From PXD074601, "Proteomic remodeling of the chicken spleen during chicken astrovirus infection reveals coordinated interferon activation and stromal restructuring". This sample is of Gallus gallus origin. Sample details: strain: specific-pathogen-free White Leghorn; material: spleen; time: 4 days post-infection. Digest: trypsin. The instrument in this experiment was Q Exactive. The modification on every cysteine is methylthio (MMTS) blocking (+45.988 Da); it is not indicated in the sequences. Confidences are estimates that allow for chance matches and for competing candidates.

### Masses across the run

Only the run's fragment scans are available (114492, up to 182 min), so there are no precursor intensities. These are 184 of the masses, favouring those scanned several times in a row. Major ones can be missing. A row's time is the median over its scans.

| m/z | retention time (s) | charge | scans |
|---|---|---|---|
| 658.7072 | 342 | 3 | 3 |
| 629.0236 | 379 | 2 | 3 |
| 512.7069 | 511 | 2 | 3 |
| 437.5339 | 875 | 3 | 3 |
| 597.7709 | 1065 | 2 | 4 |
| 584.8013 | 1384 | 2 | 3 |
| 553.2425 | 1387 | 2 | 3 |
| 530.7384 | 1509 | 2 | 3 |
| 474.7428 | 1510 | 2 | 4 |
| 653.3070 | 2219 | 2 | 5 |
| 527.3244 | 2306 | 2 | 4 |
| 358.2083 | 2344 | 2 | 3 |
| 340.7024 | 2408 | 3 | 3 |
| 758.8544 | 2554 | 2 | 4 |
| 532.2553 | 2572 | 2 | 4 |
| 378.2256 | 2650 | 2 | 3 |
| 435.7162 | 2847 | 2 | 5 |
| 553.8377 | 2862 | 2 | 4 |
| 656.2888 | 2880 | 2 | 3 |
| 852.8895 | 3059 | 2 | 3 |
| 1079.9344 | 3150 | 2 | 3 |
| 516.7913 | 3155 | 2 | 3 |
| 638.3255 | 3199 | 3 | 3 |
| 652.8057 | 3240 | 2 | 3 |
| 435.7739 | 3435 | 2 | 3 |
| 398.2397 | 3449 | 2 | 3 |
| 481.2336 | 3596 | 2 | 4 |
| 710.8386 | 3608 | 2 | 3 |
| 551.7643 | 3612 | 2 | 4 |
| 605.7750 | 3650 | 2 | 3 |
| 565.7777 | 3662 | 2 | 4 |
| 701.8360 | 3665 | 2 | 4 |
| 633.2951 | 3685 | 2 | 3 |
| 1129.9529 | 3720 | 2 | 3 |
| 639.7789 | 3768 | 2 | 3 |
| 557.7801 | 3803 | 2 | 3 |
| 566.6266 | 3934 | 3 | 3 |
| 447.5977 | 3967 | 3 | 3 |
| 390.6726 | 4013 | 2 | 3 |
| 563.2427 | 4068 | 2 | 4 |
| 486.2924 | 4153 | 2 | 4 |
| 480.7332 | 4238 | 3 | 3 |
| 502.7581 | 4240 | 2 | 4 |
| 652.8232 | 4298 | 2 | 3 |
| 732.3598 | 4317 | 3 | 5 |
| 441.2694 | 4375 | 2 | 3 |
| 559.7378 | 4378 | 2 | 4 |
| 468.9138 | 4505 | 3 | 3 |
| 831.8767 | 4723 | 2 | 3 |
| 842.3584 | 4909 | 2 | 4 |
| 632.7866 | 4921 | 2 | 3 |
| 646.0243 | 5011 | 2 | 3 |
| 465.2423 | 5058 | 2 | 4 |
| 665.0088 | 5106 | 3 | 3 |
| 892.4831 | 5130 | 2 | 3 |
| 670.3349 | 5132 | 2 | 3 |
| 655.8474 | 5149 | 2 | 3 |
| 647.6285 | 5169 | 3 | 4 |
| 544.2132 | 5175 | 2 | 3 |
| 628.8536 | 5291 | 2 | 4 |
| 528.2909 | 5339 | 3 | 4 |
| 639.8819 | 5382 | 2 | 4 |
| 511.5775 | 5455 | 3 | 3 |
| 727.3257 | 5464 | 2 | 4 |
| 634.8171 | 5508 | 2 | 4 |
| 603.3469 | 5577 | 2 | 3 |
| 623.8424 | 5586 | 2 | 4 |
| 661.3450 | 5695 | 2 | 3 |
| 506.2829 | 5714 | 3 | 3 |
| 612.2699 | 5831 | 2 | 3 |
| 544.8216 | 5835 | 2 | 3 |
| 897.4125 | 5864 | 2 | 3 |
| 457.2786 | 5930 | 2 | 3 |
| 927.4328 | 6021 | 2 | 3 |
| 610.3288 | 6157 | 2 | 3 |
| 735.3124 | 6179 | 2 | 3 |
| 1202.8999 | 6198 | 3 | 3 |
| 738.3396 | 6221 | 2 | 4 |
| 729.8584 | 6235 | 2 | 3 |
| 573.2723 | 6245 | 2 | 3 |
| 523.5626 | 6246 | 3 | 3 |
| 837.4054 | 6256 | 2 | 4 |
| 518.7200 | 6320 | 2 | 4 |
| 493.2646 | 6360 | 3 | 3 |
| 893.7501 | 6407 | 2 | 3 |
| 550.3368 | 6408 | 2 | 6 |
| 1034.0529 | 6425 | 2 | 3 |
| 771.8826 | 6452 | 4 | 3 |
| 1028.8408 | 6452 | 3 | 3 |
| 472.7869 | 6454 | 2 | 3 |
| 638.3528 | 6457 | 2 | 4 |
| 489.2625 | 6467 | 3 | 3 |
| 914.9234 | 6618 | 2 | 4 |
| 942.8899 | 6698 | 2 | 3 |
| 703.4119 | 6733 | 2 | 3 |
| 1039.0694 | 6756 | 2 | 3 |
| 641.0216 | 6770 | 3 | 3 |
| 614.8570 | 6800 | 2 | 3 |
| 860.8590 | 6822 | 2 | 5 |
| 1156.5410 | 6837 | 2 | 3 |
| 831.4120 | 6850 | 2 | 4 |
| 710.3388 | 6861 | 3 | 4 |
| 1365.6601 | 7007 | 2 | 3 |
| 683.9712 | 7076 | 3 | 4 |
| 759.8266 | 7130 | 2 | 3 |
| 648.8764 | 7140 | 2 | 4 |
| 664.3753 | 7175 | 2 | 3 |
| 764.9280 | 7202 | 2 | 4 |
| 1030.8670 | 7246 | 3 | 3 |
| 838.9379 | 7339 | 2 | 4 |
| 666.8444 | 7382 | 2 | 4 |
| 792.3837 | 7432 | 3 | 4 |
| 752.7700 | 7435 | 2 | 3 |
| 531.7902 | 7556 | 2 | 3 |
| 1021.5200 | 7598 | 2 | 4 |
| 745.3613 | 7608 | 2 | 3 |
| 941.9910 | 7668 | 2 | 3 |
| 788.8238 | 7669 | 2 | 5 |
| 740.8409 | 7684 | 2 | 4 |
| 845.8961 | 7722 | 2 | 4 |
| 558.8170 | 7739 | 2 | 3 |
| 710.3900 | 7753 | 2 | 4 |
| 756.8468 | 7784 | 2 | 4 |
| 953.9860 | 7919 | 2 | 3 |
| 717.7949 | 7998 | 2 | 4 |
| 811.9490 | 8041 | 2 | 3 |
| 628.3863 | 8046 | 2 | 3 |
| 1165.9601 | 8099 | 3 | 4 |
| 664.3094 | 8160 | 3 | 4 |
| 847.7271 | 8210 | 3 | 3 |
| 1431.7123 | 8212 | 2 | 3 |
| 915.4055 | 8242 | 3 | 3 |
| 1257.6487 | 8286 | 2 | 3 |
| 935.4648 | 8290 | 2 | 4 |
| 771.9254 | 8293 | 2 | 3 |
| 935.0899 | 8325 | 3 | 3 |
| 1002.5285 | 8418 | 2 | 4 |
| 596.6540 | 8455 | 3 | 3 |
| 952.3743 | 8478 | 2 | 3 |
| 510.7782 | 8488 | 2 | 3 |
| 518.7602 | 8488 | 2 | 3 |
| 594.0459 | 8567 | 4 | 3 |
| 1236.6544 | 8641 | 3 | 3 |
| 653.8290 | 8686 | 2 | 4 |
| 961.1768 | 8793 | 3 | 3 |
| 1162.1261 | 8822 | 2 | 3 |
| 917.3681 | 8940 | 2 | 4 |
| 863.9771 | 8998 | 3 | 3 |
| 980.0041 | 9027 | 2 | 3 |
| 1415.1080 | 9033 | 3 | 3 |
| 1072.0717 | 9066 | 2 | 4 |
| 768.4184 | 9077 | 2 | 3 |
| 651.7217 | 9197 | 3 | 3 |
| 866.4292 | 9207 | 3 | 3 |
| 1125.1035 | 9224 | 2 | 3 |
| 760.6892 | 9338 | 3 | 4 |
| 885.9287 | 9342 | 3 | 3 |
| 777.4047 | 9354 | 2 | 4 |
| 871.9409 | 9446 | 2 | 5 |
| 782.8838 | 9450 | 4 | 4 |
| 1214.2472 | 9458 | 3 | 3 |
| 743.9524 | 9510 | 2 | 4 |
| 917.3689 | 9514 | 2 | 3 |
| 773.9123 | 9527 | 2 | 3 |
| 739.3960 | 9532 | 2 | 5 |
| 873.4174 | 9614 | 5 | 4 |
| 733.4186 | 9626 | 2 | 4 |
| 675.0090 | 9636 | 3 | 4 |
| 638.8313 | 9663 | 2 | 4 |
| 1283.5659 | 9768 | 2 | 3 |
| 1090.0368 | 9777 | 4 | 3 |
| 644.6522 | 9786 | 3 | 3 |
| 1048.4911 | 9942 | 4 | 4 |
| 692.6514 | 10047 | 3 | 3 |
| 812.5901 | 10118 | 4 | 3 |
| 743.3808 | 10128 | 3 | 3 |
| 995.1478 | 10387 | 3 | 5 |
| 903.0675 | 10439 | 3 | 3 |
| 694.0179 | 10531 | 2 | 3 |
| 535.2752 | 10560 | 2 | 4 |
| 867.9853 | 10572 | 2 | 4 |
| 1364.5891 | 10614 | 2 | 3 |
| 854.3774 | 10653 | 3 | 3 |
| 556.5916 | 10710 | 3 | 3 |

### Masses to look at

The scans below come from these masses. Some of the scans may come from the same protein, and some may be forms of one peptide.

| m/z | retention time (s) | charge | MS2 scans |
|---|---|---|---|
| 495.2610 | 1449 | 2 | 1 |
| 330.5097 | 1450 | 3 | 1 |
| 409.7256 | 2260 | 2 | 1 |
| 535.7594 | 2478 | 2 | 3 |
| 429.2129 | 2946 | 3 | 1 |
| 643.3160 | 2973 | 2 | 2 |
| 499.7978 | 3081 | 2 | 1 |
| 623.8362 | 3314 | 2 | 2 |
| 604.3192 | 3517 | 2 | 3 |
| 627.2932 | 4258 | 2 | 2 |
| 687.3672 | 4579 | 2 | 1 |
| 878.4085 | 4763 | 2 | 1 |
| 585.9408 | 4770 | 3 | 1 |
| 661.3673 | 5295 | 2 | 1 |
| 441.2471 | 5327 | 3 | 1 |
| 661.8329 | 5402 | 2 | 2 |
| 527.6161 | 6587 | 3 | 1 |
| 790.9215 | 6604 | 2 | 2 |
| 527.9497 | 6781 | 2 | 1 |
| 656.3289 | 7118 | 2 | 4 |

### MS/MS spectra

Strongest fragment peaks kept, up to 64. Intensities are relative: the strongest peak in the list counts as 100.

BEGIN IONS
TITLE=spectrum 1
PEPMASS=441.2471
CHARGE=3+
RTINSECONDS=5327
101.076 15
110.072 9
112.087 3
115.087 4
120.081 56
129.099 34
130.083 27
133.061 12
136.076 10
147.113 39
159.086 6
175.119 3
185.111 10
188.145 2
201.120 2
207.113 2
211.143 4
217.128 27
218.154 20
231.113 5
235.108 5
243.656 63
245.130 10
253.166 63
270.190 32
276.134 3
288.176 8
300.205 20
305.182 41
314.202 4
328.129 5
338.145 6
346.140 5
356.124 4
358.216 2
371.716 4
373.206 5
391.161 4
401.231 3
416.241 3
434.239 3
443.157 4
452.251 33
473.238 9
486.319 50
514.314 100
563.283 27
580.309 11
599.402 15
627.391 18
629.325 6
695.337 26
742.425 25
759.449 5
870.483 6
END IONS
Annotated peaks: 147.113: y1 +K; 305.182: y3 +SA; 452.251: y4 +F; 580.309: y5 +Q; 695.337: y6 +D; 270.190: b2 +IR; 514.314: b4 +PF; 314.202: b5++ +L; 742.425: b6 +D; 371.716: b6++; 870.483: b7 +Q; 434.239: y4-H2O; 563.283: y5-NH3; 253.166: b2-NH3; 175.119: b3-H2O++; 486.319: a4; 207.113: FS-CO internal; 235.108: FS internal; 245.130: PF internal; 276.134: QF internal; 391.161: DQF internal; 401.231: RPF internal; 473.238: PFLD internal; 112.087: imm(R-NH3); 120.081: imm(F)
Interpretation: IRPFLDQFSAK
P(correct): 99%
Source protein: Apolipoprotein A-I (APOA1, P08250)

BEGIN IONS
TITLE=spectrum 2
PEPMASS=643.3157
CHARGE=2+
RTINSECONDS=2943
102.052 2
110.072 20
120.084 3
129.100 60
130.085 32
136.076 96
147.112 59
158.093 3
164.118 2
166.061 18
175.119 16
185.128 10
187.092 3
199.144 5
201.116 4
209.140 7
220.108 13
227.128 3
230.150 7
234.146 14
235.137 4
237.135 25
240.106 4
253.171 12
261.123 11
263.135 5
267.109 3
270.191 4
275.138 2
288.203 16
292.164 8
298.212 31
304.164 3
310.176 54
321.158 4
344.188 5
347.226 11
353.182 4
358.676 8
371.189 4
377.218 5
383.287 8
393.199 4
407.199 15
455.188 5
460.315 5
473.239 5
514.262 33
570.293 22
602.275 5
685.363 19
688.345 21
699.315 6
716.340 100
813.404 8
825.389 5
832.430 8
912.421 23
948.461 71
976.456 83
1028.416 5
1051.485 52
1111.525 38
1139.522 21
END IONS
Annotated peaks: 147.112: y1 +K; 310.176: y2 +Y; 473.239: y3 +Y; 570.293: y4 +P; 270.191: b2 +LR; 514.262: b4 +ED; 716.340: b6 +MA; 358.676: b6++; 407.199: b7++ +P; 976.456: b8 +Y; 1139.522: b9 +Y; 130.085: y1-NH3; 292.164: y2-H2O; 699.315: b6-NH3; 688.345: a6; 948.461: a8; 1111.525: a9; 261.123: PY internal; 136.076: imm(Y)
Interpretation: LREDMAPYYK
P(correct): 99%
Source protein: Apolipoprotein A-I (APOA1, P08250)

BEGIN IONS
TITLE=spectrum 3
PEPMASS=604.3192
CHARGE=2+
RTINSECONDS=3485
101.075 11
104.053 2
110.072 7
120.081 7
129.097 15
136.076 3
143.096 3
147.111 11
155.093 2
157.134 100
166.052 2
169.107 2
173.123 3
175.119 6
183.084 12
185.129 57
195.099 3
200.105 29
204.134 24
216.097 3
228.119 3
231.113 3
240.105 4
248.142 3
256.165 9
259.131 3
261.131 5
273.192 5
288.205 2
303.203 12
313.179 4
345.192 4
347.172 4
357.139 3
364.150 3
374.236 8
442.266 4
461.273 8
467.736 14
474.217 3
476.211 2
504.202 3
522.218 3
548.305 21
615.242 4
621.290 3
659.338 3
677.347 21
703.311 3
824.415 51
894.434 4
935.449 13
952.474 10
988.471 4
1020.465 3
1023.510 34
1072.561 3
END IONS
Annotated peaks: 147.111: y1 +K; 204.134: y2 +G; 303.203: y3 +V; 374.236: y4 +A; 461.273: y5 +S; 548.305: y6 +S; 677.347: y7 +E; 824.415: y8 +F; 952.474: y9 +Q; 1023.510: y10 +A; 185.129: b2 +AI; 256.165: b3 +A; 659.338: y7-H2O; 935.449: y9-NH3; 467.736: y9-H2O++; 157.134: a2; 347.172: AQF internal; 364.150: FES internal; 476.211: AQFE internal; 120.081: imm(F)
Interpretation: AIAQFESSAVGK
P(correct): 99%
Source protein: Apolipoprotein A-I (APOA1, P08250)

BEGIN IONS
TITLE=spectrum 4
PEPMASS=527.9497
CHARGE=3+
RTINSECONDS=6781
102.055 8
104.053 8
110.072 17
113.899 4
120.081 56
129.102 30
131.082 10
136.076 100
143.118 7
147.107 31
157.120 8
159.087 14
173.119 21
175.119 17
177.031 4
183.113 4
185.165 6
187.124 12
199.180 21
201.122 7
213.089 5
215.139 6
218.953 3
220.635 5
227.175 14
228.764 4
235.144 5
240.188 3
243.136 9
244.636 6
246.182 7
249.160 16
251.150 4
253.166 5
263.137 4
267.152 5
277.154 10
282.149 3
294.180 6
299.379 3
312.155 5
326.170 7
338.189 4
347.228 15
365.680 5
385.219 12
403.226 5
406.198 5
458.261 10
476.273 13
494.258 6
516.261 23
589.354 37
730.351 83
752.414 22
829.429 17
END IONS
Annotated peaks: 246.182: y2 +VK; 347.228: y3 +T; 476.273: y4 +E; 589.354: y5 +L; 752.414: y6 +Y; 385.219: b3 +IRD; 516.261: b4 +M; 730.351: b6 +VD; 365.680: b6++; 829.429: b7 +V; 129.102: y1-H2O; 458.261: y4-H2O; 253.166: b2-NH3; 183.113: TV-H2O internal; 201.122: TV internal; 215.139: LE-CO internal; 235.144: VY-CO internal; 243.136: LE internal; 249.160: YL-CO internal; 263.137: VY internal; 277.154: YL internal; 406.198: YLE internal; 102.055: imm(E); 104.053: imm(M); 136.076: imm(Y)
Interpretation: IRDMVDVYLETVK with an M+1 precursor
P(correct): 99%
Source protein: Apolipoprotein A-I (APOA1, P08250)

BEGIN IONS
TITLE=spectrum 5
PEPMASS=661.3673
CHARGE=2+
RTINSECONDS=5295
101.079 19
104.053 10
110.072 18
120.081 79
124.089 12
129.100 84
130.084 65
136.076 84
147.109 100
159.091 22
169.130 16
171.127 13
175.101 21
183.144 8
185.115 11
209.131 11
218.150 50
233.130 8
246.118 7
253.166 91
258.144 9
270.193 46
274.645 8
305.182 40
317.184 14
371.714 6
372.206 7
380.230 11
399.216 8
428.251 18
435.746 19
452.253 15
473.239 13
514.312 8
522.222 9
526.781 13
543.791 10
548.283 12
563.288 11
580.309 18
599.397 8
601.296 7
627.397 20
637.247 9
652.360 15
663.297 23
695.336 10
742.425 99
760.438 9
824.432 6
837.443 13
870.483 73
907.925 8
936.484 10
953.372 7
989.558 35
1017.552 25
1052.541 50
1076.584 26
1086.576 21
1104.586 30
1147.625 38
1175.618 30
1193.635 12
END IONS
The same neutral mass as scan 1, at another charge. Shared peaks include scan 1's b4, b6, b6++, b7, y3, y4, y5 and y6.
Annotated peaks: 218.150: y2 +AK; 305.182: y3 +S; 452.253: y4 +F; 580.309: y5 +Q; 695.336: y6 +D; 1052.541: y9 +PFL; 270.193: b2 +IR; 514.312: b4 +PF; 627.397: b5 +L; 742.425: b6 +D; 371.714: b6++; 870.483: b7 +Q; 435.746: b7++; 1017.552: b8 +F; 1104.586: b9 +S; 1175.618: b10 +A; 563.288: y5-NH3; 253.166: b2-NH3; 1086.576: b9-H2O; 543.791: b9-H2O++; 989.558: a8; 1076.584: a9; 1147.625: a10; 652.360: parent-H2O++; 473.239: PFLD internal; 601.296: PFLDQ internal; 120.081: imm(F)
Interpretation: IRPFLDQFSAK
P(correct): 99%
Source protein: Apolipoprotein A-I (APOA1, P08250)

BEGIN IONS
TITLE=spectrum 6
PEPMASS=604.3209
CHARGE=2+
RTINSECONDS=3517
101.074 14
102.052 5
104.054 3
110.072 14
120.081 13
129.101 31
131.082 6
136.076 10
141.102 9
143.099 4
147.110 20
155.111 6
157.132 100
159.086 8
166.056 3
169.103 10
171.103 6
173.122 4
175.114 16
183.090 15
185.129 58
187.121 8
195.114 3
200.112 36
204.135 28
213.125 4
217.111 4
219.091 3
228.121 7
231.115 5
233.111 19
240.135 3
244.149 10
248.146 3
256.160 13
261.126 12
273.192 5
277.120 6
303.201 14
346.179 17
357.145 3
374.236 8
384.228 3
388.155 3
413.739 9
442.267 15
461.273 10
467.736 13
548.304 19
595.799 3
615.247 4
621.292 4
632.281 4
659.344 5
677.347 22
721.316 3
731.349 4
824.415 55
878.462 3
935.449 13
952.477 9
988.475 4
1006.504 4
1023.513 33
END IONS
The same precursor as scan 3. The peaks in common include scan 3's y3, y4, y5, y6, y7, y8, y9 and y10.
Annotated peaks: 147.110: y1 +K; 204.135: y2 +G; 303.201: y3 +V; 374.236: y4 +A; 461.273: y5 +S; 548.304: y6 +S; 677.347: y7 +E; 824.415: y8 +F; 952.477: y9 +Q; 1023.513: y10 +A; 185.129: b2 +AI; 384.228: b4 +AQ; 129.101: y1-H2O; 659.344: y7-H2O; 935.449: y9-NH3; 467.736: y9-H2O++; 157.132: a2; 595.799: parent-NH3++; 277.120: FE internal; 120.081: imm(F)
Interpretation: AIAQFESSAVGK
P(correct): 99%
Source protein: Apolipoprotein A-I (APOA1, P08250)

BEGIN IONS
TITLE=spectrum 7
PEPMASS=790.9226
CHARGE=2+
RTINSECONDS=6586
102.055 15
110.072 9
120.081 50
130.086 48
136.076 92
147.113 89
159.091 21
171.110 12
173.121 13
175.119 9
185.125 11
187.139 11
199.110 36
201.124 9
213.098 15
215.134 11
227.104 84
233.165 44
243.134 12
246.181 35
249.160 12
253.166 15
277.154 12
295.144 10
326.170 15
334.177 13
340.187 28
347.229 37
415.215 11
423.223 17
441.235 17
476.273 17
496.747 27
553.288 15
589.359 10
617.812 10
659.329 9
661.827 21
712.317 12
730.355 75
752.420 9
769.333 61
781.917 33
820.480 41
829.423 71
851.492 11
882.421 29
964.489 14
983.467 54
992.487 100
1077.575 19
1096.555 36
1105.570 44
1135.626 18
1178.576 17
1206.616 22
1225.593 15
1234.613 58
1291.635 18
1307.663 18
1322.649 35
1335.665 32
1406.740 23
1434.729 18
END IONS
Annotated peaks: 147.113: y1 +K; 246.181: y2 +V; 347.229: y3 +T; 476.273: y4 +E; 589.359: y5 +L; 752.420: y6 +Y; 851.492: y7 +V; 730.355: b6; 829.423: b7 +V; 415.215: b7++; 992.487: b8 +Y; 496.747: b8++; 1105.570: b9 +L; 553.288: b9++; 1234.613: b10 +E; 617.812: b10++; 1335.665: b11 +T; 1434.729: b12 +V; 130.086: y1-NH3; 253.166: b2-NH3; 659.329: b11-H2O++; 964.489: a8; 1077.575: a9; 1206.616: a10; 1307.663: a11; 1406.740: a12; 781.917: parent-H2O++; 201.124: TV internal; 243.134: LE internal; 249.160: YL-CO internal; 277.154: YL internal; 102.055: imm(E); 136.076: imm(Y)
Interpretation: IRDMVDVYLETVK
P(correct): 99%
Source protein: Apolipoprotein A-I (APOA1, P08250)
Likely interfering peptide: FIPEITIGGTEYDK, 2+, precursor 791.90. Ions: 712.317: y6; 769.333: y7; 882.421: y8; 983.467: y9; 1096.555: y10; 1225.593: y11; 1322.649: y12

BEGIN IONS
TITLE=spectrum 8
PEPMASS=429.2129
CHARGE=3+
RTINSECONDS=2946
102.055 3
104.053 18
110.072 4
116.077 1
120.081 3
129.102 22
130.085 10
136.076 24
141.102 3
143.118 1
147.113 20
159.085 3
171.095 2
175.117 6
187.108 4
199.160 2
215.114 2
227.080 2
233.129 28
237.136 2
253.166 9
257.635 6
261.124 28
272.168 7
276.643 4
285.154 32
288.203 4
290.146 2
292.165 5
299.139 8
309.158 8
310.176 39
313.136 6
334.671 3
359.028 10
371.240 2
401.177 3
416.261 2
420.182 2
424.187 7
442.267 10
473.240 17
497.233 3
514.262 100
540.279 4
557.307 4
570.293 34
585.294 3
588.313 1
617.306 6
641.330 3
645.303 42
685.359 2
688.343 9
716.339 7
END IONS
The same neutral mass as scan 2, at another charge and at about the same time. The peaks in common include that scan's b4, b6, y1, y2, y3 and y4.
Annotated peaks: 147.113: y1 +K; 310.176: y2 +Y; 473.240: y3 +Y; 570.293: y4 +P; 641.330: y5 +A; 514.262: b4; 257.635: b4++; 645.303: b5 +M; 716.339: b6 +A; 129.102: y1-H2O; 130.085: y1-NH3; 292.165: y2-H2O; 253.166: b2-NH3; 497.233: b4-NH3; 371.240: a3; 617.306: a5; 688.343: a6; 233.129: PY-CO internal; 261.124: PY internal; 401.177: RED internal; 424.187: PYY internal; 102.055: imm(E); 104.053: imm(M); 136.076: imm(Y)
Interpretation: LREDMAPYYK
P(correct): 99%
Source protein: Apolipoprotein A-I (APOA1, P08250)

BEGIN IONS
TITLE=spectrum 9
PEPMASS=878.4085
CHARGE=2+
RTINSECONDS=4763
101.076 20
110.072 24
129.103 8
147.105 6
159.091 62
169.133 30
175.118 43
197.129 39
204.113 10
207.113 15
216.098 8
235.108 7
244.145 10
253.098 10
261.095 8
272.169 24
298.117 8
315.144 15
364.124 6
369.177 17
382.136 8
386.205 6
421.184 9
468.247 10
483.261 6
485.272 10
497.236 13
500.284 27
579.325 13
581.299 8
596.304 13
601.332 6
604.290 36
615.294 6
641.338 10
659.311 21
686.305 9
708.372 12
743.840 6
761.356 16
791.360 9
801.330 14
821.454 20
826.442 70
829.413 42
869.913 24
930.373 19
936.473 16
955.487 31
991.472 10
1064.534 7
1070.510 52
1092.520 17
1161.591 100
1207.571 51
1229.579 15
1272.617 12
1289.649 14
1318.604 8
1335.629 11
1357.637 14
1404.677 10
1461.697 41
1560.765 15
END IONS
Annotated peaks: 175.118: y1 +R; 500.284: y4 +PLD; 601.332: y5 +T; 826.442: y7 +PQ; 955.487: y8 +E; 1070.510: y9 +D; 1207.571: y10 +H; 604.290: y10++; 1335.629: y11 +Q; 761.356: y12++ +W; 235.108: b2 +SF; 421.184: b3 +W; 686.305: b5 +QH; 801.330: b6 +D; 930.373: b7 +E; 791.360: b13++; 386.205: y3-NH3; 483.261: y4-NH3; 1318.604: y11-NH3; 659.311: y11-H2O++; 207.113: a2; 315.144: WQ internal; 364.124: HDE-H2O internal; 382.136: HDE internal; 110.072: imm(H); 159.091: imm(W)
Interpretation: SFWQHDEPQTPLDR
P(correct): 99%
Source protein: Apolipoprotein A-I (APOA1, P08250)

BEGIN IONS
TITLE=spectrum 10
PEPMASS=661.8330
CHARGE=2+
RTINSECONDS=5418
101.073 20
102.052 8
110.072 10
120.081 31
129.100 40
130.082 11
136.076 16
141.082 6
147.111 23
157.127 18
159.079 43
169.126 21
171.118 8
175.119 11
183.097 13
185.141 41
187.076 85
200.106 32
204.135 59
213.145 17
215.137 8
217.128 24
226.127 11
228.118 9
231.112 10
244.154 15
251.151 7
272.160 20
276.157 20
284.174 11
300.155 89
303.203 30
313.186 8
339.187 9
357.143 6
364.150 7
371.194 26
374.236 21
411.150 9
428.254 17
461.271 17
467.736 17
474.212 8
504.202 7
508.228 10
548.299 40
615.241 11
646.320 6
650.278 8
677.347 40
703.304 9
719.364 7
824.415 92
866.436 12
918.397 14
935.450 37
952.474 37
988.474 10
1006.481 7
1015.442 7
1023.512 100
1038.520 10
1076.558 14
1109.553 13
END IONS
Relative to scan 6, the neutral mass is about 115.02 Da heavier. Recurring here: scan 6's y3, y4, y5, y6, y7, y8, y9 and y10. Shifted by that mass: scan 6's b2 to 300.155 (b3 here).
Annotated peaks: 147.111: y1 +K; 204.135: y2 +G; 303.203: y3 +V; 374.236: y4 +A; 461.271: y5 +S; 548.299: y6 +S; 677.347: y7 +E; 824.415: y8 +F; 952.474: y9 +Q; 1023.512: y10 +A; 300.155: b3 +DAI; 371.194: b4 +A; 646.320: b6 +QF; 935.450: y9-NH3; 467.736: y9-H2O++; 1006.481: y10-NH3; 159.079: a2; 272.160: a3; 313.186: IAQ internal; 364.150: FES internal; 120.081: imm(F)
Interpretation: DAIAQFESSAVGK
P(correct): 99%
Source protein: Apolipoprotein A-I (APOA1, P08250)

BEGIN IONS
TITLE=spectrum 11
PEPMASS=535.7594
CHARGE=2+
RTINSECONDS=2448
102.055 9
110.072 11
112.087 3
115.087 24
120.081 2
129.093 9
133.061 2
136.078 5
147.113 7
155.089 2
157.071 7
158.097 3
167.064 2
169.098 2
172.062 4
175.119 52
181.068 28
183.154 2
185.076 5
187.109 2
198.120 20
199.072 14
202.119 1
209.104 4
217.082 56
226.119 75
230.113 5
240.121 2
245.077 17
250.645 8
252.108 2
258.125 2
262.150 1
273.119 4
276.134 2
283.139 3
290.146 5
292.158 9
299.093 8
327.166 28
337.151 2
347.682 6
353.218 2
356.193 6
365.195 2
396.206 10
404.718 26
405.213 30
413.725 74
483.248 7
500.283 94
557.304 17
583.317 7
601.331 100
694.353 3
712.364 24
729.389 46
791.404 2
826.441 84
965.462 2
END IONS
Relative to scan 9, this peptide measures about 685.30 Da lighter. Recurring here: that scan's y1, y4, y5 and y7. Moved by the same mass: that scan's b7 to 245.077 (b2 here).
Annotated peaks: 175.119: y1 +R; 290.146: y2 +D; 500.283: y4 +PL; 250.645: y4++; 601.331: y5 +T; 729.389: y6 +Q; 365.195: y6++; 826.441: y7 +P; 413.725: y7++; 245.077: b2 +DE; 273.119: y2-NH3; 583.317: y5-H2O; 712.364: y6-NH3; 356.193: y6-H2O++; 404.718: y7-H2O++; 405.213: y7-NH3++; 217.082: a2; 202.119: QT-CO internal; 226.119: PQ internal; 230.113: QT internal; 327.166: PQT internal; 102.055: imm(E); 112.087: imm(R-NH3)
Interpretation: DEPQTPLDR
P(correct): 99%
Source protein: Apolipoprotein A-I (APOA1, P08250)

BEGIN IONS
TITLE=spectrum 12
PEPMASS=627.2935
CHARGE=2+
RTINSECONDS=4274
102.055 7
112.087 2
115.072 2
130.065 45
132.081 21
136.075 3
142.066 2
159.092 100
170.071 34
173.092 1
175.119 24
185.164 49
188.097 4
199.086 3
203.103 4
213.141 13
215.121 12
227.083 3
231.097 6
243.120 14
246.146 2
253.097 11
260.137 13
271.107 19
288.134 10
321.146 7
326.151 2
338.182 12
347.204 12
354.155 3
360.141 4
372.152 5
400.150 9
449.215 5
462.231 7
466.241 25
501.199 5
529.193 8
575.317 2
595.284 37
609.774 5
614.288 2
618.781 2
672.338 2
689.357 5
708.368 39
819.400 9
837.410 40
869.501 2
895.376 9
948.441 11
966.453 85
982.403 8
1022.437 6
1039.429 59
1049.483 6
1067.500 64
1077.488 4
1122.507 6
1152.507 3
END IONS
Annotated peaks: 175.119: y1 +R; 338.182: y2 +Y; 466.241: y3 +Q; 595.284: y4 +E; 708.368: y5 +L; 837.410: y6 +E; 966.453: y7 +E; 1067.500: y8 +T; 288.134: b2 +WT; 449.215: y3-NH3; 819.400: y6-H2O; 948.441: y7-H2O; 1049.483: y8-H2O; 260.137: a2; 618.781: parent-NH3++; 203.103: TE-CO internal; 231.097: TE internal; 360.141: TEE internal; 102.055: imm(E); 112.087: imm(R-NH3); 136.075: imm(Y); 159.092: imm(W)
Interpretation: WTEELEQYR
P(correct): 99%
Source protein: Apolipoprotein A-I (APOA1, P08250)

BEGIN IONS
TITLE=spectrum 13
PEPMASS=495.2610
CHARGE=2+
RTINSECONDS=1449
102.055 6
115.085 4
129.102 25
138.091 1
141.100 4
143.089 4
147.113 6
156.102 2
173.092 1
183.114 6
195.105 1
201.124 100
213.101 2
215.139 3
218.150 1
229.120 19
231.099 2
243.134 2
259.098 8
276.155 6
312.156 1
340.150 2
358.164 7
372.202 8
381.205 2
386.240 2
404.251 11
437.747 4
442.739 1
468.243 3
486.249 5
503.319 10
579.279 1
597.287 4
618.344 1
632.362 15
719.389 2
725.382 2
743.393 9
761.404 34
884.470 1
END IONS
Annotated peaks: 147.113: y1 +K; 276.155: y2 +E; 404.251: y3 +K; 503.319: y4 +V; 632.362: y5 +E; 761.404: y6 +E; 381.205: y6++; 437.747: y7++ +L; 229.120: b2 +DL; 358.164: b3 +E; 129.102: y1-H2O; 386.240: y3-H2O; 743.393: y6-H2O; 372.202: y6-H2O++; 340.150: b3-H2O; 201.124: a2; 215.139: LE-CO internal; 243.134: LE internal; 102.055: imm(E)
Interpretation: DLEEVKEK
P(correct): 99%
Source protein: Apolipoprotein A-I (APOA1, P08250)

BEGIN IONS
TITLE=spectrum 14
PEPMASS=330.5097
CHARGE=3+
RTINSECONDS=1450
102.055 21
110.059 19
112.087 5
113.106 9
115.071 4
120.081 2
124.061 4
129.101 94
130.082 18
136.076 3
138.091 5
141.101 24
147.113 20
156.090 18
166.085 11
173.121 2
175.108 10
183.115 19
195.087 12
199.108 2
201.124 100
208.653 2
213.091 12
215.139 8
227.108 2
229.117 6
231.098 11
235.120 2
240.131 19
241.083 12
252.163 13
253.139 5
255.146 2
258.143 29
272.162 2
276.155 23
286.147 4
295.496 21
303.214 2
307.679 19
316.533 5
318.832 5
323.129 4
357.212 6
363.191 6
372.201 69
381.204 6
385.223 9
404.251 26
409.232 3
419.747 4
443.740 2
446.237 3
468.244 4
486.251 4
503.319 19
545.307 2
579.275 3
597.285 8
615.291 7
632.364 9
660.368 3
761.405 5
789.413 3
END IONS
The same neutral mass as scan 13, in a different charge state and at about the same time. Recurring here: that scan's b2, y1, y2, y3, y4, y5, y6 and y6++.
Annotated peaks: 147.113: y1 +K; 276.155: y2 +E; 404.251: y3 +K; 503.319: y4 +V; 252.163: y4++; 632.364: y5 +E; 761.405: y6 +E; 381.204: y6++; 229.117: b2 +DL; 129.101: y1-H2O; 258.143: y2-H2O; 307.679: y5-H2O++; 372.201: y6-H2O++; 201.124: a2; 357.212: EVK internal; 102.055: imm(E)
Interpretation: DLEEVKEK
P(correct): 99%
Source protein: Apolipoprotein A-I (APOA1, P08250)

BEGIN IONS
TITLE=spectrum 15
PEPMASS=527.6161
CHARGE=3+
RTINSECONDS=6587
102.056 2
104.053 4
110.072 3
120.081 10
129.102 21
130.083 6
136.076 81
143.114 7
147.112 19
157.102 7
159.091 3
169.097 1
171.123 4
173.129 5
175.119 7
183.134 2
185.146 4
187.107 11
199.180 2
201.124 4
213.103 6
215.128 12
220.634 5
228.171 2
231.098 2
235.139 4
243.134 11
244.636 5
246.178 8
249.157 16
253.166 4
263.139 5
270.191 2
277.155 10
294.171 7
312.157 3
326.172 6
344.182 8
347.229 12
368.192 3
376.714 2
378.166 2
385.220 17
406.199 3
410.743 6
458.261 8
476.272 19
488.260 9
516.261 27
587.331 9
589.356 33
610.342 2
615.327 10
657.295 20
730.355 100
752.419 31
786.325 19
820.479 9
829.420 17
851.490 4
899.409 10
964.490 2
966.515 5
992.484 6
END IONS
Same neutral mass as scan 7, in a different charge state and at about the same time. Shared peaks include scan 7's b8, y1, y2, y3, y4, y5, y6 and y7.
Annotated peaks: 147.112: y1 +K; 246.178: y2 +V; 347.229: y3 +T; 476.272: y4 +E; 589.356: y5 +L; 752.419: y6 +Y; 376.714: y6++; 851.490: y7 +V; 966.515: y8 +D; 270.191: b2 +IR; 385.220: b3 +D; 516.261: b4 +M; 615.327: b5 +V; 730.355: b6 +D; 829.420: b7 +V; 992.484: b8 +Y; 129.102: y1-H2O; 228.171: y2-H2O; 458.261: y4-H2O; 253.166: b2-NH3; 368.192: b3-NH3; 587.331: a5; 964.490: a8; 173.129: TV-CO internal; 201.124: TV internal; 231.098: ET internal; 243.134: LE internal; 263.139: VY internal; 277.155: YL internal; 326.172: LET-H2O internal; 344.182: LET internal; 378.166: DVY internal; 406.199: YLE internal; 102.056: imm(E); 104.053: imm(M); 136.076: imm(Y)
Interpretation: IRDMVDVYLETVK
P(correct): 99%
Source protein: Apolipoprotein A-I (APOA1, P08250)

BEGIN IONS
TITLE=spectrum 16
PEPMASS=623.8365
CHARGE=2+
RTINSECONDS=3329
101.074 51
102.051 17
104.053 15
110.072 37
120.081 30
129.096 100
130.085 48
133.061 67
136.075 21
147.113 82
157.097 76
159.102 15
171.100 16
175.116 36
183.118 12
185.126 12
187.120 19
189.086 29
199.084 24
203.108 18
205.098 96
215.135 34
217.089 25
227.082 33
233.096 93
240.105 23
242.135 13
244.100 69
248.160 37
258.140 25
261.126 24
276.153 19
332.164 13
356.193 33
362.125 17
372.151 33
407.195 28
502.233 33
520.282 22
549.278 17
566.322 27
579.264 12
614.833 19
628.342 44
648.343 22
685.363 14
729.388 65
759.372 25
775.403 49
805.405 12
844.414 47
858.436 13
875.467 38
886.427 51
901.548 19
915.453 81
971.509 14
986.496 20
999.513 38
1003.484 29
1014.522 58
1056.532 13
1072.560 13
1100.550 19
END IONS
Annotated peaks: 147.113: y1 +K; 248.160: y2 +T; 901.548: y8; 566.322: y10++ +TE; 886.427: b8; 999.513: b9 +L; 1100.550: b10 +T; 130.085: y1-NH3; 189.086: a2; 858.436: a8; 1072.560: a10; 614.833: parent-H2O++
Interpretation: DTEALRAELTK
P(correct): 95%
Source protein: Apolipoprotein A-I (APOA1, P08250)

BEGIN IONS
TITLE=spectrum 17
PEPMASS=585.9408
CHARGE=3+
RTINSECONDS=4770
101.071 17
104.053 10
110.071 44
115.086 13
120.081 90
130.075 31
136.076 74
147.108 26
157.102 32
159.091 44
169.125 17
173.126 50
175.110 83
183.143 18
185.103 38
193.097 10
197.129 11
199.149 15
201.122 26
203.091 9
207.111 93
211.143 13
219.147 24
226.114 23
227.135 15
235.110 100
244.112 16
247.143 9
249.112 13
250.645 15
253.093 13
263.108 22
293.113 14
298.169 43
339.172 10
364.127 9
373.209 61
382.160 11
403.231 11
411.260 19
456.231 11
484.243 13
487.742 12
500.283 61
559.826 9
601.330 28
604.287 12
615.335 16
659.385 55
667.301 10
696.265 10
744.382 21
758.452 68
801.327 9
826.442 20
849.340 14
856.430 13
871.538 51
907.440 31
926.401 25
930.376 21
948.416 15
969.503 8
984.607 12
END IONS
The same neutral mass as scan 9, in a different charge state and at about the same time. Shared peaks include that scan's b2, b6, b7, y4, y5, y7 and y10++.
Annotated peaks: 403.231: y3 +LDR; 500.283: y4 +P; 250.645: y4++; 601.330: y5 +T; 826.442: y7 +PQ; 604.287: y10++ +HDE; 235.110: b2 +SF; 801.327: b6; 930.376: b7 +E; 207.111: a2; 101.071: imm(Q); 110.071: imm(H); 120.081: imm(F); 159.091: imm(W)
Interpretation: SFWQHDEPQTPLDR
P(correct): 99%
Source protein: Apolipoprotein A-I (APOA1, P08250)
Likely interfering peptide: SPILVATAVAAR, 2+, precursor 584.86. Ions: 411.260: b4; 659.385: y7; 758.452: y8; 871.538: y9

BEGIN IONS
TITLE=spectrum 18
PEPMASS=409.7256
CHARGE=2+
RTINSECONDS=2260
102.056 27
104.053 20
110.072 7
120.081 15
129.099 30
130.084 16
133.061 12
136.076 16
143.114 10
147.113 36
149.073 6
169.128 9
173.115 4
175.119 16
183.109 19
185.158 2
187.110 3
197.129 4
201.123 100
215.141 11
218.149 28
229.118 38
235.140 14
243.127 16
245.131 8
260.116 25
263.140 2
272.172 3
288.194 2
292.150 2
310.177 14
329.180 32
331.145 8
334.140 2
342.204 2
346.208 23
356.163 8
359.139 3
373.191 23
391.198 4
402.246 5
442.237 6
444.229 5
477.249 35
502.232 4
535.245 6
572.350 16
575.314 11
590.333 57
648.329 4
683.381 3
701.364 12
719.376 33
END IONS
Annotated peaks: 147.113: y1 +K; 218.149: y2 +A; 346.208: y3 +Q; 477.249: y4 +M; 590.333: y5 +L; 719.376: y6 +E; 229.118: b2 +VE; 342.204: b3 +L; 130.084: y1-NH3; 329.180: y3-NH3; 701.364: y6-H2O; 201.123: a2; 245.131: LM internal; 331.145: MQA internal; 373.191: LMQ internal; 444.229: LMQA internal; 502.232: ELMQ internal; 102.056: imm(E); 104.053: imm(M)
Interpretation: VELMQAK
P(correct): 99%
Source protein: Apolipoprotein A-I (APOA1, P08250)

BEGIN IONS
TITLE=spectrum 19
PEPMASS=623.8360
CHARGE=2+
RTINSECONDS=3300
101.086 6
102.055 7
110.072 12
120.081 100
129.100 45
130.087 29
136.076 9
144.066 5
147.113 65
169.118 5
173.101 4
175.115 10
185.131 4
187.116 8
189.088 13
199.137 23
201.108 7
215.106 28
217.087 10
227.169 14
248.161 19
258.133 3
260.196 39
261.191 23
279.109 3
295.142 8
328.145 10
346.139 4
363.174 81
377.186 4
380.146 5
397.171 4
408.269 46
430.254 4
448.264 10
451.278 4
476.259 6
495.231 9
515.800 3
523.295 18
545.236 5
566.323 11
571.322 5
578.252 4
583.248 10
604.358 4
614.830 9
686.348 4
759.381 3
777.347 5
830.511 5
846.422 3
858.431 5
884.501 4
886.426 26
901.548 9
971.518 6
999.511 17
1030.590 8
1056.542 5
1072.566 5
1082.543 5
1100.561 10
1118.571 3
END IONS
The same precursor as scan 16 and at about the same time. The peaks in common include scan 16's b8, b9, b10, y1, y2, y8 and y10++.
Annotated peaks: 147.113: y1 +K; 248.161: y2 +T; 830.511: y7; 901.548: y8 +A; 451.278: y8++; 1030.590: y9 +E; 515.800: y9++; 566.323: y10++ +T; 686.348: b6; 886.426: b8 +AE; 999.511: b9 +L; 1100.561: b10 +T; 130.087: y1-NH3; 1082.543: b10-H2O; 189.088: a2; 858.431: a8; 971.518: a9; 1072.566: a10; 614.830: parent-H2O++; 102.055: imm(E)
Interpretation: DTEALRAELTK
P(correct): 98%
Source protein: Apolipoprotein A-I (APOA1, P08250)

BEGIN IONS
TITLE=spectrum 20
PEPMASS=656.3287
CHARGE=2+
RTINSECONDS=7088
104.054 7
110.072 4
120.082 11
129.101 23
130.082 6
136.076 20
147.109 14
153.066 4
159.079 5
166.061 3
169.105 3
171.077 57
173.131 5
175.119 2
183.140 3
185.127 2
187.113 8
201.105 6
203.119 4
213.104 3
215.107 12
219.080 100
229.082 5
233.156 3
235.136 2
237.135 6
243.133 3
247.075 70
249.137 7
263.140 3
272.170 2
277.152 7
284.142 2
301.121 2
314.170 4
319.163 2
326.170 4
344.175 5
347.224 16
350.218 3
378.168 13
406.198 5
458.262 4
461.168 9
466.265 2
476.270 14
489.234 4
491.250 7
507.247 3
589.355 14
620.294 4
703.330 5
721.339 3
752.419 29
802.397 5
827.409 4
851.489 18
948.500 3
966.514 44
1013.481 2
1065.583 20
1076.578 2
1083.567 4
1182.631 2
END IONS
Relative to scan 15, the neutral mass is about 269.18 Da lighter. Recurring here: that scan's y4, y5, y6, y7 and y8. Shifted by that mass: scan 15's b4 to 247.075 (b2 here), b6 to 461.168 (b4 here).
Annotated peaks: 476.270: y4; 589.355: y5 +L; 752.419: y6 +Y; 851.489: y7 +V; 966.514: y8 +D; 1065.583: y9 +V; 247.075: b2 +DM; 461.168: b4 +VD; 129.101: y1-H2O; 458.262: y4-H2O; 948.500: y8-H2O; 219.080: a2; 243.133: LE internal; 263.140: VY internal; 314.170: VDV internal; 378.168: DVY internal; 406.198: YLE internal; 491.250: DVYL internal; 507.247: YLET internal; 104.054: imm(M); 136.076: imm(Y)
Interpretation: DMVDVYLETVK
P(correct): 99%
Source protein: Apolipoprotein A-I (APOA1, P08250)

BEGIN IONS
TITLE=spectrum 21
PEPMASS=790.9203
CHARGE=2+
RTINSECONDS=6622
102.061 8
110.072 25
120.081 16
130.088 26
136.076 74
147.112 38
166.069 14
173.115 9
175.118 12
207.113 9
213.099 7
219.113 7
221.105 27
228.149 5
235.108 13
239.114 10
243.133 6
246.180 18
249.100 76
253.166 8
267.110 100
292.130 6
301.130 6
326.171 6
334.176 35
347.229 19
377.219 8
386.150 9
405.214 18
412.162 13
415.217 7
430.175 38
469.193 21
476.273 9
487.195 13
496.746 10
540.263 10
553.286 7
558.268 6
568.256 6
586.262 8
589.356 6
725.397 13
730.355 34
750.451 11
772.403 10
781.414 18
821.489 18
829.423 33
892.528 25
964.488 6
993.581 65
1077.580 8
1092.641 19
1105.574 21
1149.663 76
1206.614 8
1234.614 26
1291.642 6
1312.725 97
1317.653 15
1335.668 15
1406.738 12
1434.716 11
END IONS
Same neutral mass as scan 15, in a different charge state. The peaks in common include that scan's b6, b7, y1, y2, y3, y4 and y5.
Annotated peaks: 147.112: y1 +K; 246.180: y2 +V; 347.229: y3 +T; 476.273: y4 +E; 589.356: y5 +L; 730.355: b6; 829.423: b7 +V; 415.217: b7++; 496.746: b8++ +Y; 1105.574: b9 +L; 553.286: b9++; 1234.614: b10 +E; 1335.668: b11 +T; 1434.716: b12 +V; 130.088: y1-NH3; 253.166: b2-NH3; 1317.653: b11-H2O; 1077.580: a9; 1206.614: a10; 1406.738: a12; 136.076: imm(Y)
Interpretation: IRDMVDVYLETVK
P(correct): 99%
Source protein: Apolipoprotein A-I (APOA1, P08250)

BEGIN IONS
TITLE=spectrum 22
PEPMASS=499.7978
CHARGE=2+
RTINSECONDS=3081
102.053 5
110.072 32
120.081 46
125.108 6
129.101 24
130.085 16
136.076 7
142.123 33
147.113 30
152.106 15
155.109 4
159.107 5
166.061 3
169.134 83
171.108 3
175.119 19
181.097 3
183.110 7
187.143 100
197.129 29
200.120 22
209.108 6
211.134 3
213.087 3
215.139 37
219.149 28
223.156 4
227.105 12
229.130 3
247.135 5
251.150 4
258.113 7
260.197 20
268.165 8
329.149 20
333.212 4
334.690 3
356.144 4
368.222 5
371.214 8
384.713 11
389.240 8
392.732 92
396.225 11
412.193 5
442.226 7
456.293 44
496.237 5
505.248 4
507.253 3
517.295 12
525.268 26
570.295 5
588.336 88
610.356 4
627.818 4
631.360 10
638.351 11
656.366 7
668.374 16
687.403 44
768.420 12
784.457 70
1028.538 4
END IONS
Annotated peaks: 147.113: y1 +K; 260.197: y2 +L; 389.240: y3 +E; 517.295: y4 +Q; 588.336: y5 +A; 687.403: y6 +V; 784.457: y7 +P; 392.732: y7++; 215.139: b2 +LT; 610.356: b6; 129.101: y1-H2O; 130.085: y1-NH3; 197.129: b2-H2O; 187.143: a2; 268.165: PVA internal; 396.225: PVAQ internal; 525.268: PVAQE internal; 638.351: PVAQEL internal
Interpretation: LTPVAQELK
P(correct): 99%
Source protein: Apolipoprotein A-I (APOA1, P08250)

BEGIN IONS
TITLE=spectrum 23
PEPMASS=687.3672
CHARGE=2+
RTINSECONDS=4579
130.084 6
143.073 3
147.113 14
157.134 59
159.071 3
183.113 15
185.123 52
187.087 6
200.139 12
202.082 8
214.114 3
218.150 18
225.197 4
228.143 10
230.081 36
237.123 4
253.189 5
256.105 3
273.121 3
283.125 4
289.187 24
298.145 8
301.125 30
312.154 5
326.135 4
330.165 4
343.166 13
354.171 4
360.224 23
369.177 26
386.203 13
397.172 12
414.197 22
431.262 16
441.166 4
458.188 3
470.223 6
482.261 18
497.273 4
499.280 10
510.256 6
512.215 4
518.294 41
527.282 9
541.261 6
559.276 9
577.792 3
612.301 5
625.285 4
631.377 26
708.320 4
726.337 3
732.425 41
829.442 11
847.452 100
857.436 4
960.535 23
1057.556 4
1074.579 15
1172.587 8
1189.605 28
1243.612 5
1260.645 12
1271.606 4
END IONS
Annotated peaks: 147.113: y1 +K; 218.150: y2 +A; 289.187: y3 +A; 360.224: y4 +A; 431.262: y5 +A; 518.294: y6 +S; 631.377: y7 +L; 732.425: y8 +T; 847.452: y9 +D; 960.535: y10 +L; 1074.579: y11 +N; 1189.605: y12 +D; 1260.645: y13 +A; 414.197: b4; 527.282: b5 +L; 130.084: y1-NH3; 200.139: y2-H2O; 829.442: y9-H2O; 1057.556: y11-NH3; 1172.587: y12-NH3; 1243.612: y13-NH3; 397.172: b4-NH3; 510.256: b5-NH3; 625.285: b6-NH3; 726.337: b7-NH3; 157.134: a2; 386.203: a4; 312.154: LDT-H2O internal; 330.165: LDT internal; 458.188: DNLD internal
Interpretation: LADNLDTLSAAAAK
P(correct): 99%
Source protein: Apolipoprotein A-I (APOA1, P08250)

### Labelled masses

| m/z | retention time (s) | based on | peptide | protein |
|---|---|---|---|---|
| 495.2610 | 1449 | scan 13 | DLEEVKEK | APOA1 |
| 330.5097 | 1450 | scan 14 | DLEEVKEK | APOA1 |
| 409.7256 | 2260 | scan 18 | VELMQAK | APOA1 |
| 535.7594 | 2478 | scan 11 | DEPQTPLDR | APOA1 |
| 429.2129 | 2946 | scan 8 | LREDMAPYYK | APOA1 |
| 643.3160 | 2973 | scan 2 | LREDMAPYYK | APOA1 |
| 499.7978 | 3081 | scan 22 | LTPVAQELK | APOA1 |
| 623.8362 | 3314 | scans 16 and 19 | DTEALRAELTK | APOA1 |
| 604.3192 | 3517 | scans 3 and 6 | AIAQFESSAVGK | APOA1 |
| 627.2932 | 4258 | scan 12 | WTEELEQYR | APOA1 |
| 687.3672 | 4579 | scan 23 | LADNLDTLSAAAAK | APOA1 |
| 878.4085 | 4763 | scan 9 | SFWQHDEPQTPLDR | APOA1 |
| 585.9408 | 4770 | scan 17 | SFWQHDEPQTPLDR | APOA1 |
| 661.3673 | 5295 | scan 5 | IRPFLDQFSAK | APOA1 |
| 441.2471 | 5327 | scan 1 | IRPFLDQFSAK | APOA1 |
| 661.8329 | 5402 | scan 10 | DAIAQFESSAVGK | APOA1 |
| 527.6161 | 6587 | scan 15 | IRDMVDVYLETVK | APOA1 |
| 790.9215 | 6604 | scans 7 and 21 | IRDMVDVYLETVK | APOA1 |
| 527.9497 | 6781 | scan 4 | IRDMVDVYLETVK with an M+1 precursor | APOA1 |
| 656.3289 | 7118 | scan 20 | DMVDVYLETVK | APOA1 |

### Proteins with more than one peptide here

- Scans 1, 2, 3, 4, 5, 6, 7, 8, 9, 10, 11, 12, 13, 14, 15, 16, 17, 18, 19, 20, 21, 22 and 23: 14 peptides of Apolipoprotein A-I (APOA1, P08250). These scans cover residues 20-46, 51-63, 69-92, 101-139, 142-150 and 157-163 of its 264 residues.